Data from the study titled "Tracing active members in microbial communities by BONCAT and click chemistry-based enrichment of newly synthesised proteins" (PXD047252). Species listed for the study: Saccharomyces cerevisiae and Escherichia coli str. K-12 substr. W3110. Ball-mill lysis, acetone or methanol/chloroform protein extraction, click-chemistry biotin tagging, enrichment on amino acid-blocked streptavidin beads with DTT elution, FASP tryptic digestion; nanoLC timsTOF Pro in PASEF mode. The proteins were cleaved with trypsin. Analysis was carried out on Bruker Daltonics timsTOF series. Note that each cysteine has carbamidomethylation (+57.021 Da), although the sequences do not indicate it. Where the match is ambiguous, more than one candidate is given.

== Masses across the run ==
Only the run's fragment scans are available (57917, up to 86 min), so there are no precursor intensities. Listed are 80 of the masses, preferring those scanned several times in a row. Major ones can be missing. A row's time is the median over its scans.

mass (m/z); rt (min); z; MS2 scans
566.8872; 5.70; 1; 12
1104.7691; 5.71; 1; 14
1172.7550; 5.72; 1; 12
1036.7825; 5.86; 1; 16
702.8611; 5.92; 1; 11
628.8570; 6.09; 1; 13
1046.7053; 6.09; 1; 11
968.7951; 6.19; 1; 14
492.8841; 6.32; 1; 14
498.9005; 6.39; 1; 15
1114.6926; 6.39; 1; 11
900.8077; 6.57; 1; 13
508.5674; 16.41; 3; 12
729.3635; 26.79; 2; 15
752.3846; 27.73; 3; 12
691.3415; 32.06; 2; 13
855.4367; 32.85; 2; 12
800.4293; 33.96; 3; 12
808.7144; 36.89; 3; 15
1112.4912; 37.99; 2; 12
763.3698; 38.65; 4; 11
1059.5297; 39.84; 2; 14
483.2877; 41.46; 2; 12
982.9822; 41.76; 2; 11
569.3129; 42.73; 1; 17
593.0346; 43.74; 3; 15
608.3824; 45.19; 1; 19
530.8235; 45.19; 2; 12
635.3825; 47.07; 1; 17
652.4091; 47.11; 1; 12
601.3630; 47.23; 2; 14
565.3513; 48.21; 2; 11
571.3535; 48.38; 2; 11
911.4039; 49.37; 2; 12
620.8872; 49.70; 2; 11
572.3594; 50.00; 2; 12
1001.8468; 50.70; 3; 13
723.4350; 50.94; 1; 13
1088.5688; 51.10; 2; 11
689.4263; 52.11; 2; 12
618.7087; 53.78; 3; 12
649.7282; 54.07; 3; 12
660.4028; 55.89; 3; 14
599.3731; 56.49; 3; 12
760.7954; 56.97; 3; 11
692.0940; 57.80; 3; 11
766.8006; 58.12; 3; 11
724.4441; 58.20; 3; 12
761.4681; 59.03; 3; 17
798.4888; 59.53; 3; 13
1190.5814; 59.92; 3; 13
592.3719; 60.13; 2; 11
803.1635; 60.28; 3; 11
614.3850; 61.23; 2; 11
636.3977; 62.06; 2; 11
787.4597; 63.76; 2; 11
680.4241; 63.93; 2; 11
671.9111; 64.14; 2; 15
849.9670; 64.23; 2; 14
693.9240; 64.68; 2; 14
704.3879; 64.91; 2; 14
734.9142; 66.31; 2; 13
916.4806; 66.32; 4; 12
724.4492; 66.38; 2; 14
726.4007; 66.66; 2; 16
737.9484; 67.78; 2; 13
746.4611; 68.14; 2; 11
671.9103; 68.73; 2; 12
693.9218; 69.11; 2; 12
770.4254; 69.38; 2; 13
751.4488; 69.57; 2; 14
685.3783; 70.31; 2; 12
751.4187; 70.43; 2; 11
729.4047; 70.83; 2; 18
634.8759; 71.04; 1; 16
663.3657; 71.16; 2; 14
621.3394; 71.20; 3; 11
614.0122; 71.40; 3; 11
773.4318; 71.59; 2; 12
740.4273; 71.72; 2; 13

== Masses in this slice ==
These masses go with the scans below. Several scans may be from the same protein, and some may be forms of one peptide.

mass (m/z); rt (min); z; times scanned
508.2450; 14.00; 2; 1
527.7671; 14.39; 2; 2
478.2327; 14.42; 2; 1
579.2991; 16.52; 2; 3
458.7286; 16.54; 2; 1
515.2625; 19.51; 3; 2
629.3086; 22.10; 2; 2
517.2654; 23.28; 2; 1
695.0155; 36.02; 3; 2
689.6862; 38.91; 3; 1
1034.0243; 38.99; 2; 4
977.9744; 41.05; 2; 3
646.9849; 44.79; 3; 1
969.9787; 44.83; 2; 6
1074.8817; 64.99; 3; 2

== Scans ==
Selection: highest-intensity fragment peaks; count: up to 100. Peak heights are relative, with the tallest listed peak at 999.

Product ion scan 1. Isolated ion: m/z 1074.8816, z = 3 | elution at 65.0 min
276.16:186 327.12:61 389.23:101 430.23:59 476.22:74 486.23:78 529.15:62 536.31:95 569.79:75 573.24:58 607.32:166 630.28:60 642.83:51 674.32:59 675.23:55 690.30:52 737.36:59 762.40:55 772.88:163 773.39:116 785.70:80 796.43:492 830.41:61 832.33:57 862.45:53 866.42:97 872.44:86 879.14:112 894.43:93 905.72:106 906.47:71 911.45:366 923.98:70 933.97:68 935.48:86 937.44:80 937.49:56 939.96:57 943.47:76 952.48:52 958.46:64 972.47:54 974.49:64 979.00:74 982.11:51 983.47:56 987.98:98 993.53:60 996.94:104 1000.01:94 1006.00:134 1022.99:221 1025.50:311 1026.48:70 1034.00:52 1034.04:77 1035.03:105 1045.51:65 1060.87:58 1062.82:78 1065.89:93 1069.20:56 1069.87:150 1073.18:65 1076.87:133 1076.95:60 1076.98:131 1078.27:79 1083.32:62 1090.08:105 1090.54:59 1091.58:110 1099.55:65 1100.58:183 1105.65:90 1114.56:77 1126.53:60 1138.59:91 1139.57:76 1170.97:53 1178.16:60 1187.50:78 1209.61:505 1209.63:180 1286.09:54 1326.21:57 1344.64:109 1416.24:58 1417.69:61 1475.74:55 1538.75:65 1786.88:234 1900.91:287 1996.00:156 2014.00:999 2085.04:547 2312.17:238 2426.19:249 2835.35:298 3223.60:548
Labelled peaks: 276.16 y2 | 389.23 y3 | 536.31 y4 | 569.79 y9^2 | 607.32 b11^2 | 642.83 b12^2 | 772.88 b14^2 | 796.43 y6 | 872.44 b8 | 894.43 y7-NH3 | 911.45 y7 | 1025.50 y8 | 1034.00 b19-H2O^2 | 1069.20 precursor-NH3^3 | 1099.55 b20^2 | 1114.56 b10 | 1138.59 y9 | 1209.61 y10 | 1417.69 b25^2 | 1538.75 b27^2 | 1786.88 b16 | 1900.91 b17 | 1996.00 b18-H2O | 2014.00 b18 | 2085.04 b19 | 2312.17 b21
Potential peptides:
1. ELGTKDDLLEVAMELENIALNDPYFIEK - 90%

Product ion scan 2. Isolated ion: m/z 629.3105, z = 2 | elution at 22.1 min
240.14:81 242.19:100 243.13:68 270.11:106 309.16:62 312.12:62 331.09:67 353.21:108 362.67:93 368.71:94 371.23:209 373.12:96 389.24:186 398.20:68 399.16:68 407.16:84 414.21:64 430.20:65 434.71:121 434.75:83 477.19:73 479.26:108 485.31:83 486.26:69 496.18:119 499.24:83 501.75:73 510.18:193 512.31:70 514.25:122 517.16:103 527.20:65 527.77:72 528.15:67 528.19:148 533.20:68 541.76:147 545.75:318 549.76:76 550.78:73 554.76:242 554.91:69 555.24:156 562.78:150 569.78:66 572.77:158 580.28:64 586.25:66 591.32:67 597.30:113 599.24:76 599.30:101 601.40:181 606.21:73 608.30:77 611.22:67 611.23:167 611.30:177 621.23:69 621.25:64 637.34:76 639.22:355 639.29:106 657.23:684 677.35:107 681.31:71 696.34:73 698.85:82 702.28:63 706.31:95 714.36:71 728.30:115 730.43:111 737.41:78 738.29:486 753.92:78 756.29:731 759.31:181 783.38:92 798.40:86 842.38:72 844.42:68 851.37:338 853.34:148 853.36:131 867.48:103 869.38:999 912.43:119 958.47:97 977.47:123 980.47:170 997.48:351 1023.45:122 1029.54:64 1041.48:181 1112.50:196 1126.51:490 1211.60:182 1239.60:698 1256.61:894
Labelled peaks: 243.13 y2-H2O | 371.23 y3-H2O | 373.12 b3-H2O | 389.24 y3 | 479.26 internal-HEVL | 499.24 b8^2 | 510.18 b4-H2O | 528.19 b4 | 554.76 b9-H2O^2 | 555.24 b9-NH3^2 | 601.40 y5 | 639.22 b5-H2O | 657.23 b5 | 728.30 a6 | 730.43 y6 | 738.29 b6-H2O | 756.29 b6 | 851.37 b7-H2O | 867.48 y7 | 869.38 b7 | 997.48 b8 | 1126.51 b9
Potential peptides:
1. ETCHEVLKEL - 99%

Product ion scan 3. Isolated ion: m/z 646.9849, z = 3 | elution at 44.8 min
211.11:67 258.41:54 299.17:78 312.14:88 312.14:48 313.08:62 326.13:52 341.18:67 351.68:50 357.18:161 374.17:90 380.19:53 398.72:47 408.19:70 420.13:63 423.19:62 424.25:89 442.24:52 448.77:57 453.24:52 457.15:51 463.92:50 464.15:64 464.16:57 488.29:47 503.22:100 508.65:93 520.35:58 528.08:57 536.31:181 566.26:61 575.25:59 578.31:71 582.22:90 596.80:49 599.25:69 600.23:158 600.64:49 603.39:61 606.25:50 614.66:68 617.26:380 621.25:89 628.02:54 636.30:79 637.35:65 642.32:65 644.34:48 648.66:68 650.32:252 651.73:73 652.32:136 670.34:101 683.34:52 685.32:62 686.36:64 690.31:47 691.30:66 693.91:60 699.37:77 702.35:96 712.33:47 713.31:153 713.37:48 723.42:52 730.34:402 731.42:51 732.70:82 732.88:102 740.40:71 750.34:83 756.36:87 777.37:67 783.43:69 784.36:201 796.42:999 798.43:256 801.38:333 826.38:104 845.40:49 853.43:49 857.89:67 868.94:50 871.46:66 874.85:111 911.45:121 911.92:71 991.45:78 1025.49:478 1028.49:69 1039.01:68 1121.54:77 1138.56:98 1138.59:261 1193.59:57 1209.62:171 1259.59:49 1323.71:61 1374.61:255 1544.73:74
Against scan 1, the neutral mass is about 1283.69 Da lighter. Recurring here: scan 1's y4, y6, y7, y8, y9 and y10. Shifted by that mass: scan 1's b21 to 1028.49 (b9 here).
Labelled peaks: 299.17 internal-NIA | 341.18 y5-H2O^2 | 357.18 internal-LEN | 374.17 b3 | 398.72 y6^2 | 408.19 internal-PYF | 503.22 b4 | 536.31 y4 | 596.80 y10-NH3^2 | 599.25 b5-H2O | 600.23 b5-NH3 | 617.26 b5 | 650.32 internal-PYFIE | 699.37 y5 | 702.35 a6 | 712.33 b6-H2O | 713.31 b6-NH3 | 730.34 b6 | 784.36 b7-NH3 | 796.42 y6 | 801.38 b7 | 911.45 y7 | 1025.49 y8 | 1028.49 b9 | 1121.54 y9-NH3 | 1138.59 y9 | 1209.62 y10
Potential peptides:
1. MELENIALNDPYFIEK - 99%

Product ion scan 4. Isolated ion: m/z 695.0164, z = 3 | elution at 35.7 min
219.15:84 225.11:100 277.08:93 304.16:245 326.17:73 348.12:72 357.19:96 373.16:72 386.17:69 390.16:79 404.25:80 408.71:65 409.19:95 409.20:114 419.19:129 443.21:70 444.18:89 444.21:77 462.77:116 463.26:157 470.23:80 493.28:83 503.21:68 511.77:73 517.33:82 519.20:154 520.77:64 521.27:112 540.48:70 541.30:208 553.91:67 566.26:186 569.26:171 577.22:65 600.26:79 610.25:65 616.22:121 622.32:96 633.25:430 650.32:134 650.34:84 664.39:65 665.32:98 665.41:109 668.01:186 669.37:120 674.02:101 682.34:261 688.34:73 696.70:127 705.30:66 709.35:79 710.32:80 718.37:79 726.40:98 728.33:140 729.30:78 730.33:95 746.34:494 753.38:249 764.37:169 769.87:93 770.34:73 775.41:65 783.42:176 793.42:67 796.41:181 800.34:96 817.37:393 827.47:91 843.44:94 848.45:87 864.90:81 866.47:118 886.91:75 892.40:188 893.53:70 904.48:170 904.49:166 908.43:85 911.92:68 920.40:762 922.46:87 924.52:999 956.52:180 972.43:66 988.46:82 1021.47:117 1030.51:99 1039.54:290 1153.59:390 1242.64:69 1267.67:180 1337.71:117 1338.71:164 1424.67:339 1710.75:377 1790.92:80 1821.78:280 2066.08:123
Labelled peaks: 277.08 b2 | 326.17 b3-CH4SO | 404.25 y3 | 462.77 y7^2 | 511.77 y8-NH3^2 | 517.33 y4 | 569.26 b5-CH4SO | 616.22 b5-NH3 | 633.25 b5 | 650.32 internal-PYFIE | 664.39 y5 | 669.37 y11^2 | 682.34 b6-CH4SO | 728.33 b6-H2O | 729.30 b6-NH3 | 746.34 b6 | 800.34 b7-NH3 | 817.37 b7 | 827.47 y6 | 924.52 y7 | 1039.54 y8 | 1153.59 y9 | 1337.71 y11 | 1338.71 y11 isotope
Potential peptides:
1. M(ox)ELENIALNDPYFIEKK - 99%

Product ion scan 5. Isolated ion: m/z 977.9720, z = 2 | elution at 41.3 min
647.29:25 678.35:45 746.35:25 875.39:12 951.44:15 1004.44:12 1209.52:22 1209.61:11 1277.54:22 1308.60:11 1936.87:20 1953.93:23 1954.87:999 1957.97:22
Labelled peaks: 746.35 b6 | 1209.61 y10
Potential peptides:
1. M(ox)ELENIALNDPYFIEK - 55%

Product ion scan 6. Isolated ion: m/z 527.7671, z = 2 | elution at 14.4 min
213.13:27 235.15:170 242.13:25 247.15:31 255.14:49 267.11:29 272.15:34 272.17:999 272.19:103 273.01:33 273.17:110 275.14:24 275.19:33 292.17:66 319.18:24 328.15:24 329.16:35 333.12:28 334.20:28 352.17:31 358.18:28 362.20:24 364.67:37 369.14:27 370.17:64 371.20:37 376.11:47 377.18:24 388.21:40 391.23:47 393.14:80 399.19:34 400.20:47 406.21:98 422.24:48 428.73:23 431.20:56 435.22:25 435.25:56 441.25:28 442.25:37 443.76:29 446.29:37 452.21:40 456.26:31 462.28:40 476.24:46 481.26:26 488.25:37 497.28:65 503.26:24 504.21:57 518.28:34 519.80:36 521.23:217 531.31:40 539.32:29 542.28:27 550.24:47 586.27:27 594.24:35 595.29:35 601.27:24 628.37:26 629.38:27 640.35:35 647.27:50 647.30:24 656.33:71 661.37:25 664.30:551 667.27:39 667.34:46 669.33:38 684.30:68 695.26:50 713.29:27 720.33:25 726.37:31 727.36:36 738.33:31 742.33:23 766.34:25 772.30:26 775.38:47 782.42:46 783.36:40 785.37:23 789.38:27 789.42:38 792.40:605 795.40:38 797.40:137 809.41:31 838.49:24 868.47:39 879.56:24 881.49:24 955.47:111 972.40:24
Labelled peaks: 235.15 a2 | 255.14 y2-NH3 | 272.17 y2 | 292.17 internal-YK | 370.17 y3-NH3 | 391.23 b3 | 406.21 internal-YKN | 488.25 b4-NH3 | 521.23 internal-KNYD | 647.27 y5-NH3 | 664.30 y5 | 766.34 b6-NH3 | 775.38 y6-NH3 | 783.36 b6 | 792.40 y6 | 955.47 y7
Potential peptides:
1. VYKNYDPR - 95%

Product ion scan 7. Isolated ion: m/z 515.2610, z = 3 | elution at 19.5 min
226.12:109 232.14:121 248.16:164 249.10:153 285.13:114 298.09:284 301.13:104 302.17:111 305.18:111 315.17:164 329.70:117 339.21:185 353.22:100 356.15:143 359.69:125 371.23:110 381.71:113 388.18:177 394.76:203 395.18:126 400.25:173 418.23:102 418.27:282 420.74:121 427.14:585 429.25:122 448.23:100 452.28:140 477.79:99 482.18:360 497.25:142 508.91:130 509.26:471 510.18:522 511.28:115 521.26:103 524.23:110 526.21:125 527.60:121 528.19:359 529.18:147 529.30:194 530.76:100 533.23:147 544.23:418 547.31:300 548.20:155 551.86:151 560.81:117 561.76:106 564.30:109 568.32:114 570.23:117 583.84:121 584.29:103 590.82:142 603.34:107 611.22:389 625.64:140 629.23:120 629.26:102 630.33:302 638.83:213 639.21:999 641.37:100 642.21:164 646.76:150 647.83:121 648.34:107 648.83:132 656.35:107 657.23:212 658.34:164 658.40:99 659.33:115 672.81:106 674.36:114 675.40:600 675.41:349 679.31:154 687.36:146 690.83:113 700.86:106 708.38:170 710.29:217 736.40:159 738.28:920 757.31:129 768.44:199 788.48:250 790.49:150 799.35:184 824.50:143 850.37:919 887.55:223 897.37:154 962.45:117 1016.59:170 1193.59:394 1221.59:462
Compared with scan 2, this peptide measures about 286.15 Da heavier. Recurring here: scan 2's b4 and b5. Moved by the same mass: that scan's y3 to 675.40 (y6 here), y5 to 887.55 (y8 here), y6 to 1016.59 (y9 here).
Labelled peaks: 248.16 y2 | 305.18 y3 | 329.70 y6-NH3^2 | 371.23 internal-LKE | 400.25 y4-H2O | 418.27 y4 | 509.26 precursor-H2O^3 | 510.18 b4-H2O | 526.21 internal-CHEV | 528.19 b4 | 529.30 y5-H2O | 547.31 y5 | 568.32 y10-H2O^2 | 629.23 a5 | 639.21 b5-H2O | 648.34 y11-H2O^2 | 648.83 y11-NH3^2 | 657.23 b5 | 675.40 y6 | 690.83 b12-NH3^2 | 738.28 b6-H2O | 788.48 y7 | 887.55 y8 | 1016.59 y9 | 1221.59 b10-H2O
Potential peptides:
1. ETCHEVLKELGTK - 99%

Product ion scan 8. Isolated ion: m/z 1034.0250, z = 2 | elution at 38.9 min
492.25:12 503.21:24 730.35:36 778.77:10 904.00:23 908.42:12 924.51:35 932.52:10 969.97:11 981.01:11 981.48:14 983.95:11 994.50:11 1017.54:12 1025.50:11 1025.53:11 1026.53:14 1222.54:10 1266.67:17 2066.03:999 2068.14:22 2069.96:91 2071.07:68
Relative to scan 3, the neutral mass is about 128.10 Da heavier. The peaks in common include that scan's b4 and b6. Shifted by that mass: that scan's y6 to 924.51 (y7 here), y9 to 1266.67 (y10 here).
Labelled peaks: 503.21 b4 | 730.35 b6 | 904.00 y15^2 | 924.51 y7 | 1025.53 precursor-NH3^2 | 1266.67 y10
Potential peptides:
1. MELENIALNDPYFIEKK - 90%

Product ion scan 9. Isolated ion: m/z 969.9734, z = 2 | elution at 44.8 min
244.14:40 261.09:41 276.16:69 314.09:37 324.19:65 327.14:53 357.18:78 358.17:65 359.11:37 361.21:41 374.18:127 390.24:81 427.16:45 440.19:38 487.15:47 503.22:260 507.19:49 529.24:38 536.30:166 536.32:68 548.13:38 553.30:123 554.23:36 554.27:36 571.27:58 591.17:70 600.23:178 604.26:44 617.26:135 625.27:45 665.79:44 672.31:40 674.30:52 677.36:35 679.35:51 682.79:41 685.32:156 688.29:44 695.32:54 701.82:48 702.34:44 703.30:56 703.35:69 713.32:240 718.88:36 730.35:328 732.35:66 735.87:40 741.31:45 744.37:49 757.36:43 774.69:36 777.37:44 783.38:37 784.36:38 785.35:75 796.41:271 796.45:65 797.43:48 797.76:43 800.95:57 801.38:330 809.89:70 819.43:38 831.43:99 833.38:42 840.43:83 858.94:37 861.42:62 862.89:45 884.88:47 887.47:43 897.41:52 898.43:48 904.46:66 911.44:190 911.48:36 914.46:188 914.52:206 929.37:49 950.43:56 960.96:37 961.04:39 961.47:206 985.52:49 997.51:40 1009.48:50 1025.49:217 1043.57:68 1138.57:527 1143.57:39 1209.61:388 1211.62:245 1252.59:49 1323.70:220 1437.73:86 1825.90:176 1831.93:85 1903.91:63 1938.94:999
Same neutral mass as scan 3, in a different charge state and at about the same time. Shared peaks include scan 3's b6, b7, y4, y6, y7, y8, y9 and y10.
Labelled peaks: 261.09 b2 | 276.16 y2 | 357.18 internal-LEN | 374.18 b3 | 503.22 b4 | 536.30 y4 | 600.23 b5-NH3 | 617.26 b5 | 702.34 a6 | 713.32 b6-NH3 | 718.88 y12^2 | 730.35 b6 | 783.38 b7-H2O | 784.36 b7-NH3 | 796.41 y6 | 801.38 b7 | 831.43 y14-NH3^2 | 904.46 y15^2 | 911.44 y7 | 914.46 b8 | 960.96 precursor-H2O^2 | 961.47 precursor-NH3^2 | 1025.49 y8 | 1138.57 y9 | 1209.61 y10 | 1938.94 precursor
Potential peptides:
1. MELENIALNDPYFIEK - 99%

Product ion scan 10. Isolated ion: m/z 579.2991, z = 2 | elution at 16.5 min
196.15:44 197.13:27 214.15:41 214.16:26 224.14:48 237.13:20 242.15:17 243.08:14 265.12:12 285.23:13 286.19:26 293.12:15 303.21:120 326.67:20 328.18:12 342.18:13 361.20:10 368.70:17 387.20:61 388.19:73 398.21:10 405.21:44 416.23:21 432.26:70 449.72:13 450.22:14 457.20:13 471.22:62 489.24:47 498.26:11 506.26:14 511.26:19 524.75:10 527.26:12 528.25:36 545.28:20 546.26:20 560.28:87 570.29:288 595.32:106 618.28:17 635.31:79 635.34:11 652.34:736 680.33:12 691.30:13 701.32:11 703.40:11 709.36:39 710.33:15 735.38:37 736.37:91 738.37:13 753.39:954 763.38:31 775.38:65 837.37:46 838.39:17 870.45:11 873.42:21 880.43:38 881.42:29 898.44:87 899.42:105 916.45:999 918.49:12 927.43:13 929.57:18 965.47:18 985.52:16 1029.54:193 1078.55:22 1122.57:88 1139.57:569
Labelled peaks: 214.15 a2 | 224.14 b2-H2O | 242.15 b2 | 265.12 internal-YT | 286.19 y2-NH3 | 303.21 y2 | 326.67 y5^2 | 387.20 b3-H2O | 388.19 b3-NH3 | 405.21 b3 | 432.26 y3 | 449.72 y7-H2O^2 | 450.22 y7-NH3^2 | 489.24 b4-NH3 | 506.26 b4 | 545.28 b5-H2O | 546.26 b5-NH3 | 570.29 precursor-H2O^2 | 595.32 y4 | 635.31 y5-NH3 | 652.34 y5 | 735.38 y6-H2O | 736.37 y6-NH3 | 753.39 y6 | 837.37 b7-H2O | 898.44 y7-H2O | 899.42 y7-NH3 | 916.45 y7 | 965.47 b8-H2O | 1029.54 y8
Potential peptides:
1. QLYTGYEKR - 99%

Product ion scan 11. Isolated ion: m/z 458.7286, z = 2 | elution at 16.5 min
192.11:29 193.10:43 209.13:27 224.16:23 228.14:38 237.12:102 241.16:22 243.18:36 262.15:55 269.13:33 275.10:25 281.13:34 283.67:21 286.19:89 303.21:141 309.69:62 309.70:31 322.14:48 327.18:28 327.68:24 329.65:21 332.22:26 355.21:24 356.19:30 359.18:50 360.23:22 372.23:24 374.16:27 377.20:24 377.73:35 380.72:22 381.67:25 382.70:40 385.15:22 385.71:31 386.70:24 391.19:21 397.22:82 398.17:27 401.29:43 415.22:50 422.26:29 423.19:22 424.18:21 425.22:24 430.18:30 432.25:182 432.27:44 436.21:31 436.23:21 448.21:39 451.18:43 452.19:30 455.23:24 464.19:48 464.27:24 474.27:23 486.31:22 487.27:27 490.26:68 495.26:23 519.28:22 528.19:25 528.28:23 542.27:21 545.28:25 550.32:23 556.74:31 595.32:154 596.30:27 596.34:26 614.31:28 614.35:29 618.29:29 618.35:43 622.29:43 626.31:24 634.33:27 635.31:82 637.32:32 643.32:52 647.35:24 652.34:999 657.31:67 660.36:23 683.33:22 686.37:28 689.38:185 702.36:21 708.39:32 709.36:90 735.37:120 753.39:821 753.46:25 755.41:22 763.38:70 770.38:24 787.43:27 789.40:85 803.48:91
Relative to scan 10, the neutral mass is about 241.14 Da lighter. Recurring here: that scan's y2, y3, y4, y5 and y6.
Labelled peaks: 237.12 a2 | 286.19 y2-NH3 | 303.21 y2 | 322.14 b3 | 377.20 y6^2 | 415.22 y3-NH3 | 432.25 y3 | 451.18 internal-TGYE | 595.32 y4 | 634.33 y5-H2O | 635.31 y5-NH3 | 652.34 y5 | 735.37 y6-H2O | 753.39 y6
Potential peptides:
1. YTGYEKR - 98%

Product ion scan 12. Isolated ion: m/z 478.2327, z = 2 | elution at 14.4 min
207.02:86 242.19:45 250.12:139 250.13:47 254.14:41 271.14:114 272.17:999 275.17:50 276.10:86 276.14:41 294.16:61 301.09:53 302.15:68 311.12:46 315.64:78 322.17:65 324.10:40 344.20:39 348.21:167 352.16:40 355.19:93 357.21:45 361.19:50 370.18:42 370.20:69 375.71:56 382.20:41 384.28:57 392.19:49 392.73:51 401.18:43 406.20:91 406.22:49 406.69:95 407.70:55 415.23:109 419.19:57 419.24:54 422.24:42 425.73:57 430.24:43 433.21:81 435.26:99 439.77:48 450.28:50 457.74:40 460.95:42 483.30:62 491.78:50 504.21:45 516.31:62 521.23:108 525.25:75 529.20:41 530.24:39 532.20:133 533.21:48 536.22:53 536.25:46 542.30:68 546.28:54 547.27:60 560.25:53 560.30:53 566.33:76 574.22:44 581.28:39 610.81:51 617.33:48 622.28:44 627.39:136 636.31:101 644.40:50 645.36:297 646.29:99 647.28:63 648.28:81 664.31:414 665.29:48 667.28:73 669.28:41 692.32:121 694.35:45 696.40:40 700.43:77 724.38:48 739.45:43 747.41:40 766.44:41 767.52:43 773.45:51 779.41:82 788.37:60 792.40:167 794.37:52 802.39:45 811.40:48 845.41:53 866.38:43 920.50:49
Compared with scan 6, the neutral mass is about 99.07 Da lighter. Recurring here: that scan's y2, y5 and y6.
Labelled peaks: 272.17 y2 | 370.18 y3-NH3 | 406.20 b3 | 646.29 y5-H2O | 647.28 y5-NH3 | 664.31 y5 | 667.28 b5-NH3 | 792.40 y6
Potential peptides:
1. YKNYDPR - 95%

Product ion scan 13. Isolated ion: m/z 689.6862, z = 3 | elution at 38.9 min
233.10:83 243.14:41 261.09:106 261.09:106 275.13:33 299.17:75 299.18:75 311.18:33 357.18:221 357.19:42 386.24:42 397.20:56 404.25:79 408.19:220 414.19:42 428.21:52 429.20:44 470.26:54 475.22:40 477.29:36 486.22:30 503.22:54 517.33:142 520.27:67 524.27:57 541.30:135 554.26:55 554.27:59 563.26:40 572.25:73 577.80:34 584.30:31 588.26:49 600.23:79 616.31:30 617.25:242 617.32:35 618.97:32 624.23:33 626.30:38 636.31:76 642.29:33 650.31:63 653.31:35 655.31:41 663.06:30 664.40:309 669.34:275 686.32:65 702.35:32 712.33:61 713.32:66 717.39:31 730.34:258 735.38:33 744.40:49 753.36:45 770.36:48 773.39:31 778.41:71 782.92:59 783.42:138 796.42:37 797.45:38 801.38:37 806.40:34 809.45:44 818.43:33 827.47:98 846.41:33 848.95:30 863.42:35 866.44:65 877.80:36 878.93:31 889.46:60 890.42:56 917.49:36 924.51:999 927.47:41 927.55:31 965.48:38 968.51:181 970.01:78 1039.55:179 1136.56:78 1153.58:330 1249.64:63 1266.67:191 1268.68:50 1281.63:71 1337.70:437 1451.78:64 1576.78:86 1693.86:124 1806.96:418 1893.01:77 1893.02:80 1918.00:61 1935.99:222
Same neutral mass as scan 8, at another charge and at about the same time. The peaks in common include that scan's b4, b6, y7 and y10.
Labelled peaks: 233.10 a2 | 261.09 b2 | 299.17 internal-NIA | 357.18 internal-LEN | 386.24 y3-H2O | 404.25 y3 | 408.19 internal-PYF | 428.21 internal-ENIA | 470.26 internal-LENI | 475.22 a4 | 486.22 internal-ELEN | 503.22 b4 | 517.33 y4 | 520.27 y8^2 | 600.23 b5-NH3 | 617.25 b5 | 664.40 y5 | 702.35 a6 | 712.33 b6-H2O | 713.32 b6-NH3 | 717.39 y12-NH3^2 | 730.34 b6 | 773.39 a7 | 778.41 internal-PYFIEK | 782.92 y13^2 | 801.38 b7 | 809.45 y6-H2O | 827.47 y6 | 924.51 y7 | 968.51 y16^2 | 1039.55 y8 | 1136.56 y9-NH3 | 1153.58 y9 | 1249.64 y10-NH3 | 1266.67 y10 | 1337.70 y11 | 1693.86 y14 | 1806.96 y15 | 1918.00 y16-H2O | 1935.99 y16
Potential peptides:
1. MELENIALNDPYFIEKK - 99%

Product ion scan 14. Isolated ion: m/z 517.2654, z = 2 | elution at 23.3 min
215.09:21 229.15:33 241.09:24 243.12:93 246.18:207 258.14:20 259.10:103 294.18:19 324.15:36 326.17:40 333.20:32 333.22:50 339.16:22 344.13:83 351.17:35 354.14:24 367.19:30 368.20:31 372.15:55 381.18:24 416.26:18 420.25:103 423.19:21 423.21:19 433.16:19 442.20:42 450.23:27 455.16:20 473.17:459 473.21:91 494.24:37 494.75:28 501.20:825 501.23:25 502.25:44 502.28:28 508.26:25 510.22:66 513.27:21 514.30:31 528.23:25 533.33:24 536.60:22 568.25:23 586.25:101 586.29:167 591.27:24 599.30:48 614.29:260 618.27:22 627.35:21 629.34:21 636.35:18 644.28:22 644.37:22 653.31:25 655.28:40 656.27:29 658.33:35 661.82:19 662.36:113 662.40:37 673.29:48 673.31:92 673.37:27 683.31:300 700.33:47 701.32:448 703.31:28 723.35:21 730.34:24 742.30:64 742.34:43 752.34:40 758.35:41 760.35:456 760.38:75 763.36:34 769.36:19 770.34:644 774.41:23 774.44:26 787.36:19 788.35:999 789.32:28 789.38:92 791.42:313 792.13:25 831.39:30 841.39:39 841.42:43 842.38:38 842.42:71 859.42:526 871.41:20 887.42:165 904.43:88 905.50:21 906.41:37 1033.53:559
Labelled peaks: no ion series assigned
Potential peptides: none found

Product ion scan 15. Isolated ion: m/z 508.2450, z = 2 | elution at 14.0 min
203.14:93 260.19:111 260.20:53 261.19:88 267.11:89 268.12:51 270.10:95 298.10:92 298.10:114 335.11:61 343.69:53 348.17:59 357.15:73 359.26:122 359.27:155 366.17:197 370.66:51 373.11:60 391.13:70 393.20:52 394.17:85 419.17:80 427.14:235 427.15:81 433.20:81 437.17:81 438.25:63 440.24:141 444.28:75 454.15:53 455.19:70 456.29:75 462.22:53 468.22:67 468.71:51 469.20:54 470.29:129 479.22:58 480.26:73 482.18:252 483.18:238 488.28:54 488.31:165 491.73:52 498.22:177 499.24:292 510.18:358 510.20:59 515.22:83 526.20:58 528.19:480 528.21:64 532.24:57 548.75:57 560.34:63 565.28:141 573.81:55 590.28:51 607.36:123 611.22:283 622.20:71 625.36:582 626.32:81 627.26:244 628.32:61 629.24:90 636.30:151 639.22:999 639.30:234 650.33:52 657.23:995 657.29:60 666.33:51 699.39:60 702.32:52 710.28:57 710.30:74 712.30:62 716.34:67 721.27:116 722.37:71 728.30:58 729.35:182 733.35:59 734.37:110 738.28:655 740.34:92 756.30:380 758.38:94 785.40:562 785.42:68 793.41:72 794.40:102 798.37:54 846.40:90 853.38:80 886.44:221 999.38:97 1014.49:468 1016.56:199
Against scan 2, the neutral mass is about 242.13 Da lighter. The peaks in common include that scan's b4, b5 and b6. Moved by the same mass: that scan's y5 to 359.27 (y3 here), y6 to 488.31 (y4 here), y7 to 625.36 (y5 here).
Labelled peaks: 267.11 internal-HE | 270.10 internal-CH-CO | 298.10 internal-CH | 359.27 y3 | 373.11 b3-H2O | 391.13 b3 | 393.20 y6^2 | 427.14 internal-CHE | 488.31 y4 | 499.24 precursor-H2O^2 | 510.18 b4-H2O | 526.20 internal-CHEV | 528.19 b4 | 607.36 y5-H2O | 625.36 y5 | 629.24 a5 | 639.22 b5-H2O | 657.23 b5 | 728.30 a6 | 738.28 b6-H2O | 756.30 b6 | 785.40 y6 | 886.44 y7
Potential peptides:
1. ETCHEVLK - 99%

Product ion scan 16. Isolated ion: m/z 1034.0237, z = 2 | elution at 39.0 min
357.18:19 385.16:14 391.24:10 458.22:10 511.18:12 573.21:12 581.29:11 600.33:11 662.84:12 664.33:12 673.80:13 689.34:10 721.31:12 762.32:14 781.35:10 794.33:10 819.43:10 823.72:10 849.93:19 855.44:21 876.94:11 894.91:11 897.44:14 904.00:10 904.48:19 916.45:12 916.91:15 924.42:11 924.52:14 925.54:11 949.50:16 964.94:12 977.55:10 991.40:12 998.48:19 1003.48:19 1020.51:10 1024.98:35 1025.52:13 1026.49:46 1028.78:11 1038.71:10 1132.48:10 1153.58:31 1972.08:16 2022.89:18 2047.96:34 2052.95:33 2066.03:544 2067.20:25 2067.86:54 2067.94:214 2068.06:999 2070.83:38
Labelled peaks: 897.44 b8-NH3 | 904.00 y15^2 | 924.52 y7 | 1025.52 precursor-NH3^2 | 1153.58 y9
Potential peptides:
1. MELENIALNDPYFIEKK - 60%

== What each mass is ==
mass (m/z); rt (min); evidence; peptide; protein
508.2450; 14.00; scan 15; ETCHEVLK; gltA
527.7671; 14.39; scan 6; VYKNYDPR; gltA
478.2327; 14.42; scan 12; YKNYDPR; gltA
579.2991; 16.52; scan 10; QLYTGYEKR; gltA
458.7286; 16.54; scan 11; YTGYEKR; gltA
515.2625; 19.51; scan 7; ETCHEVLKELGTK; gltA
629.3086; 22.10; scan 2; ETCHEVLKEL; gltA
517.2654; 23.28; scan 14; no label; -
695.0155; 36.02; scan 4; M(ox)ELENIALNDPYFIEKK; gltA
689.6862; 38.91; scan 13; MELENIALNDPYFIEKK; gltA
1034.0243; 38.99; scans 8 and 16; MELENIALNDPYFIEKK; gltA
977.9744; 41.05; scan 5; M(ox)ELENIALNDPYFIEK (uncertain); gltA, if the peptide is right
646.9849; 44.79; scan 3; MELENIALNDPYFIEK; gltA
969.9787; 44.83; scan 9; MELENIALNDPYFIEK; gltA
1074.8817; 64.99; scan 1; ELGTKDDLLEVAMELENIALNDPYFIEK; gltA

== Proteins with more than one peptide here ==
- Scans 1, 2, 3, 4, 6, 7, 8, 9, 10, 11, 12, 13 and 15: 10 peptides of Citrate synthase (gltA, P0ABH7). These scans cover residues 308-315, 321-357 and 411-419 of its 427 residues. Scans 5 and 16 may belong here too.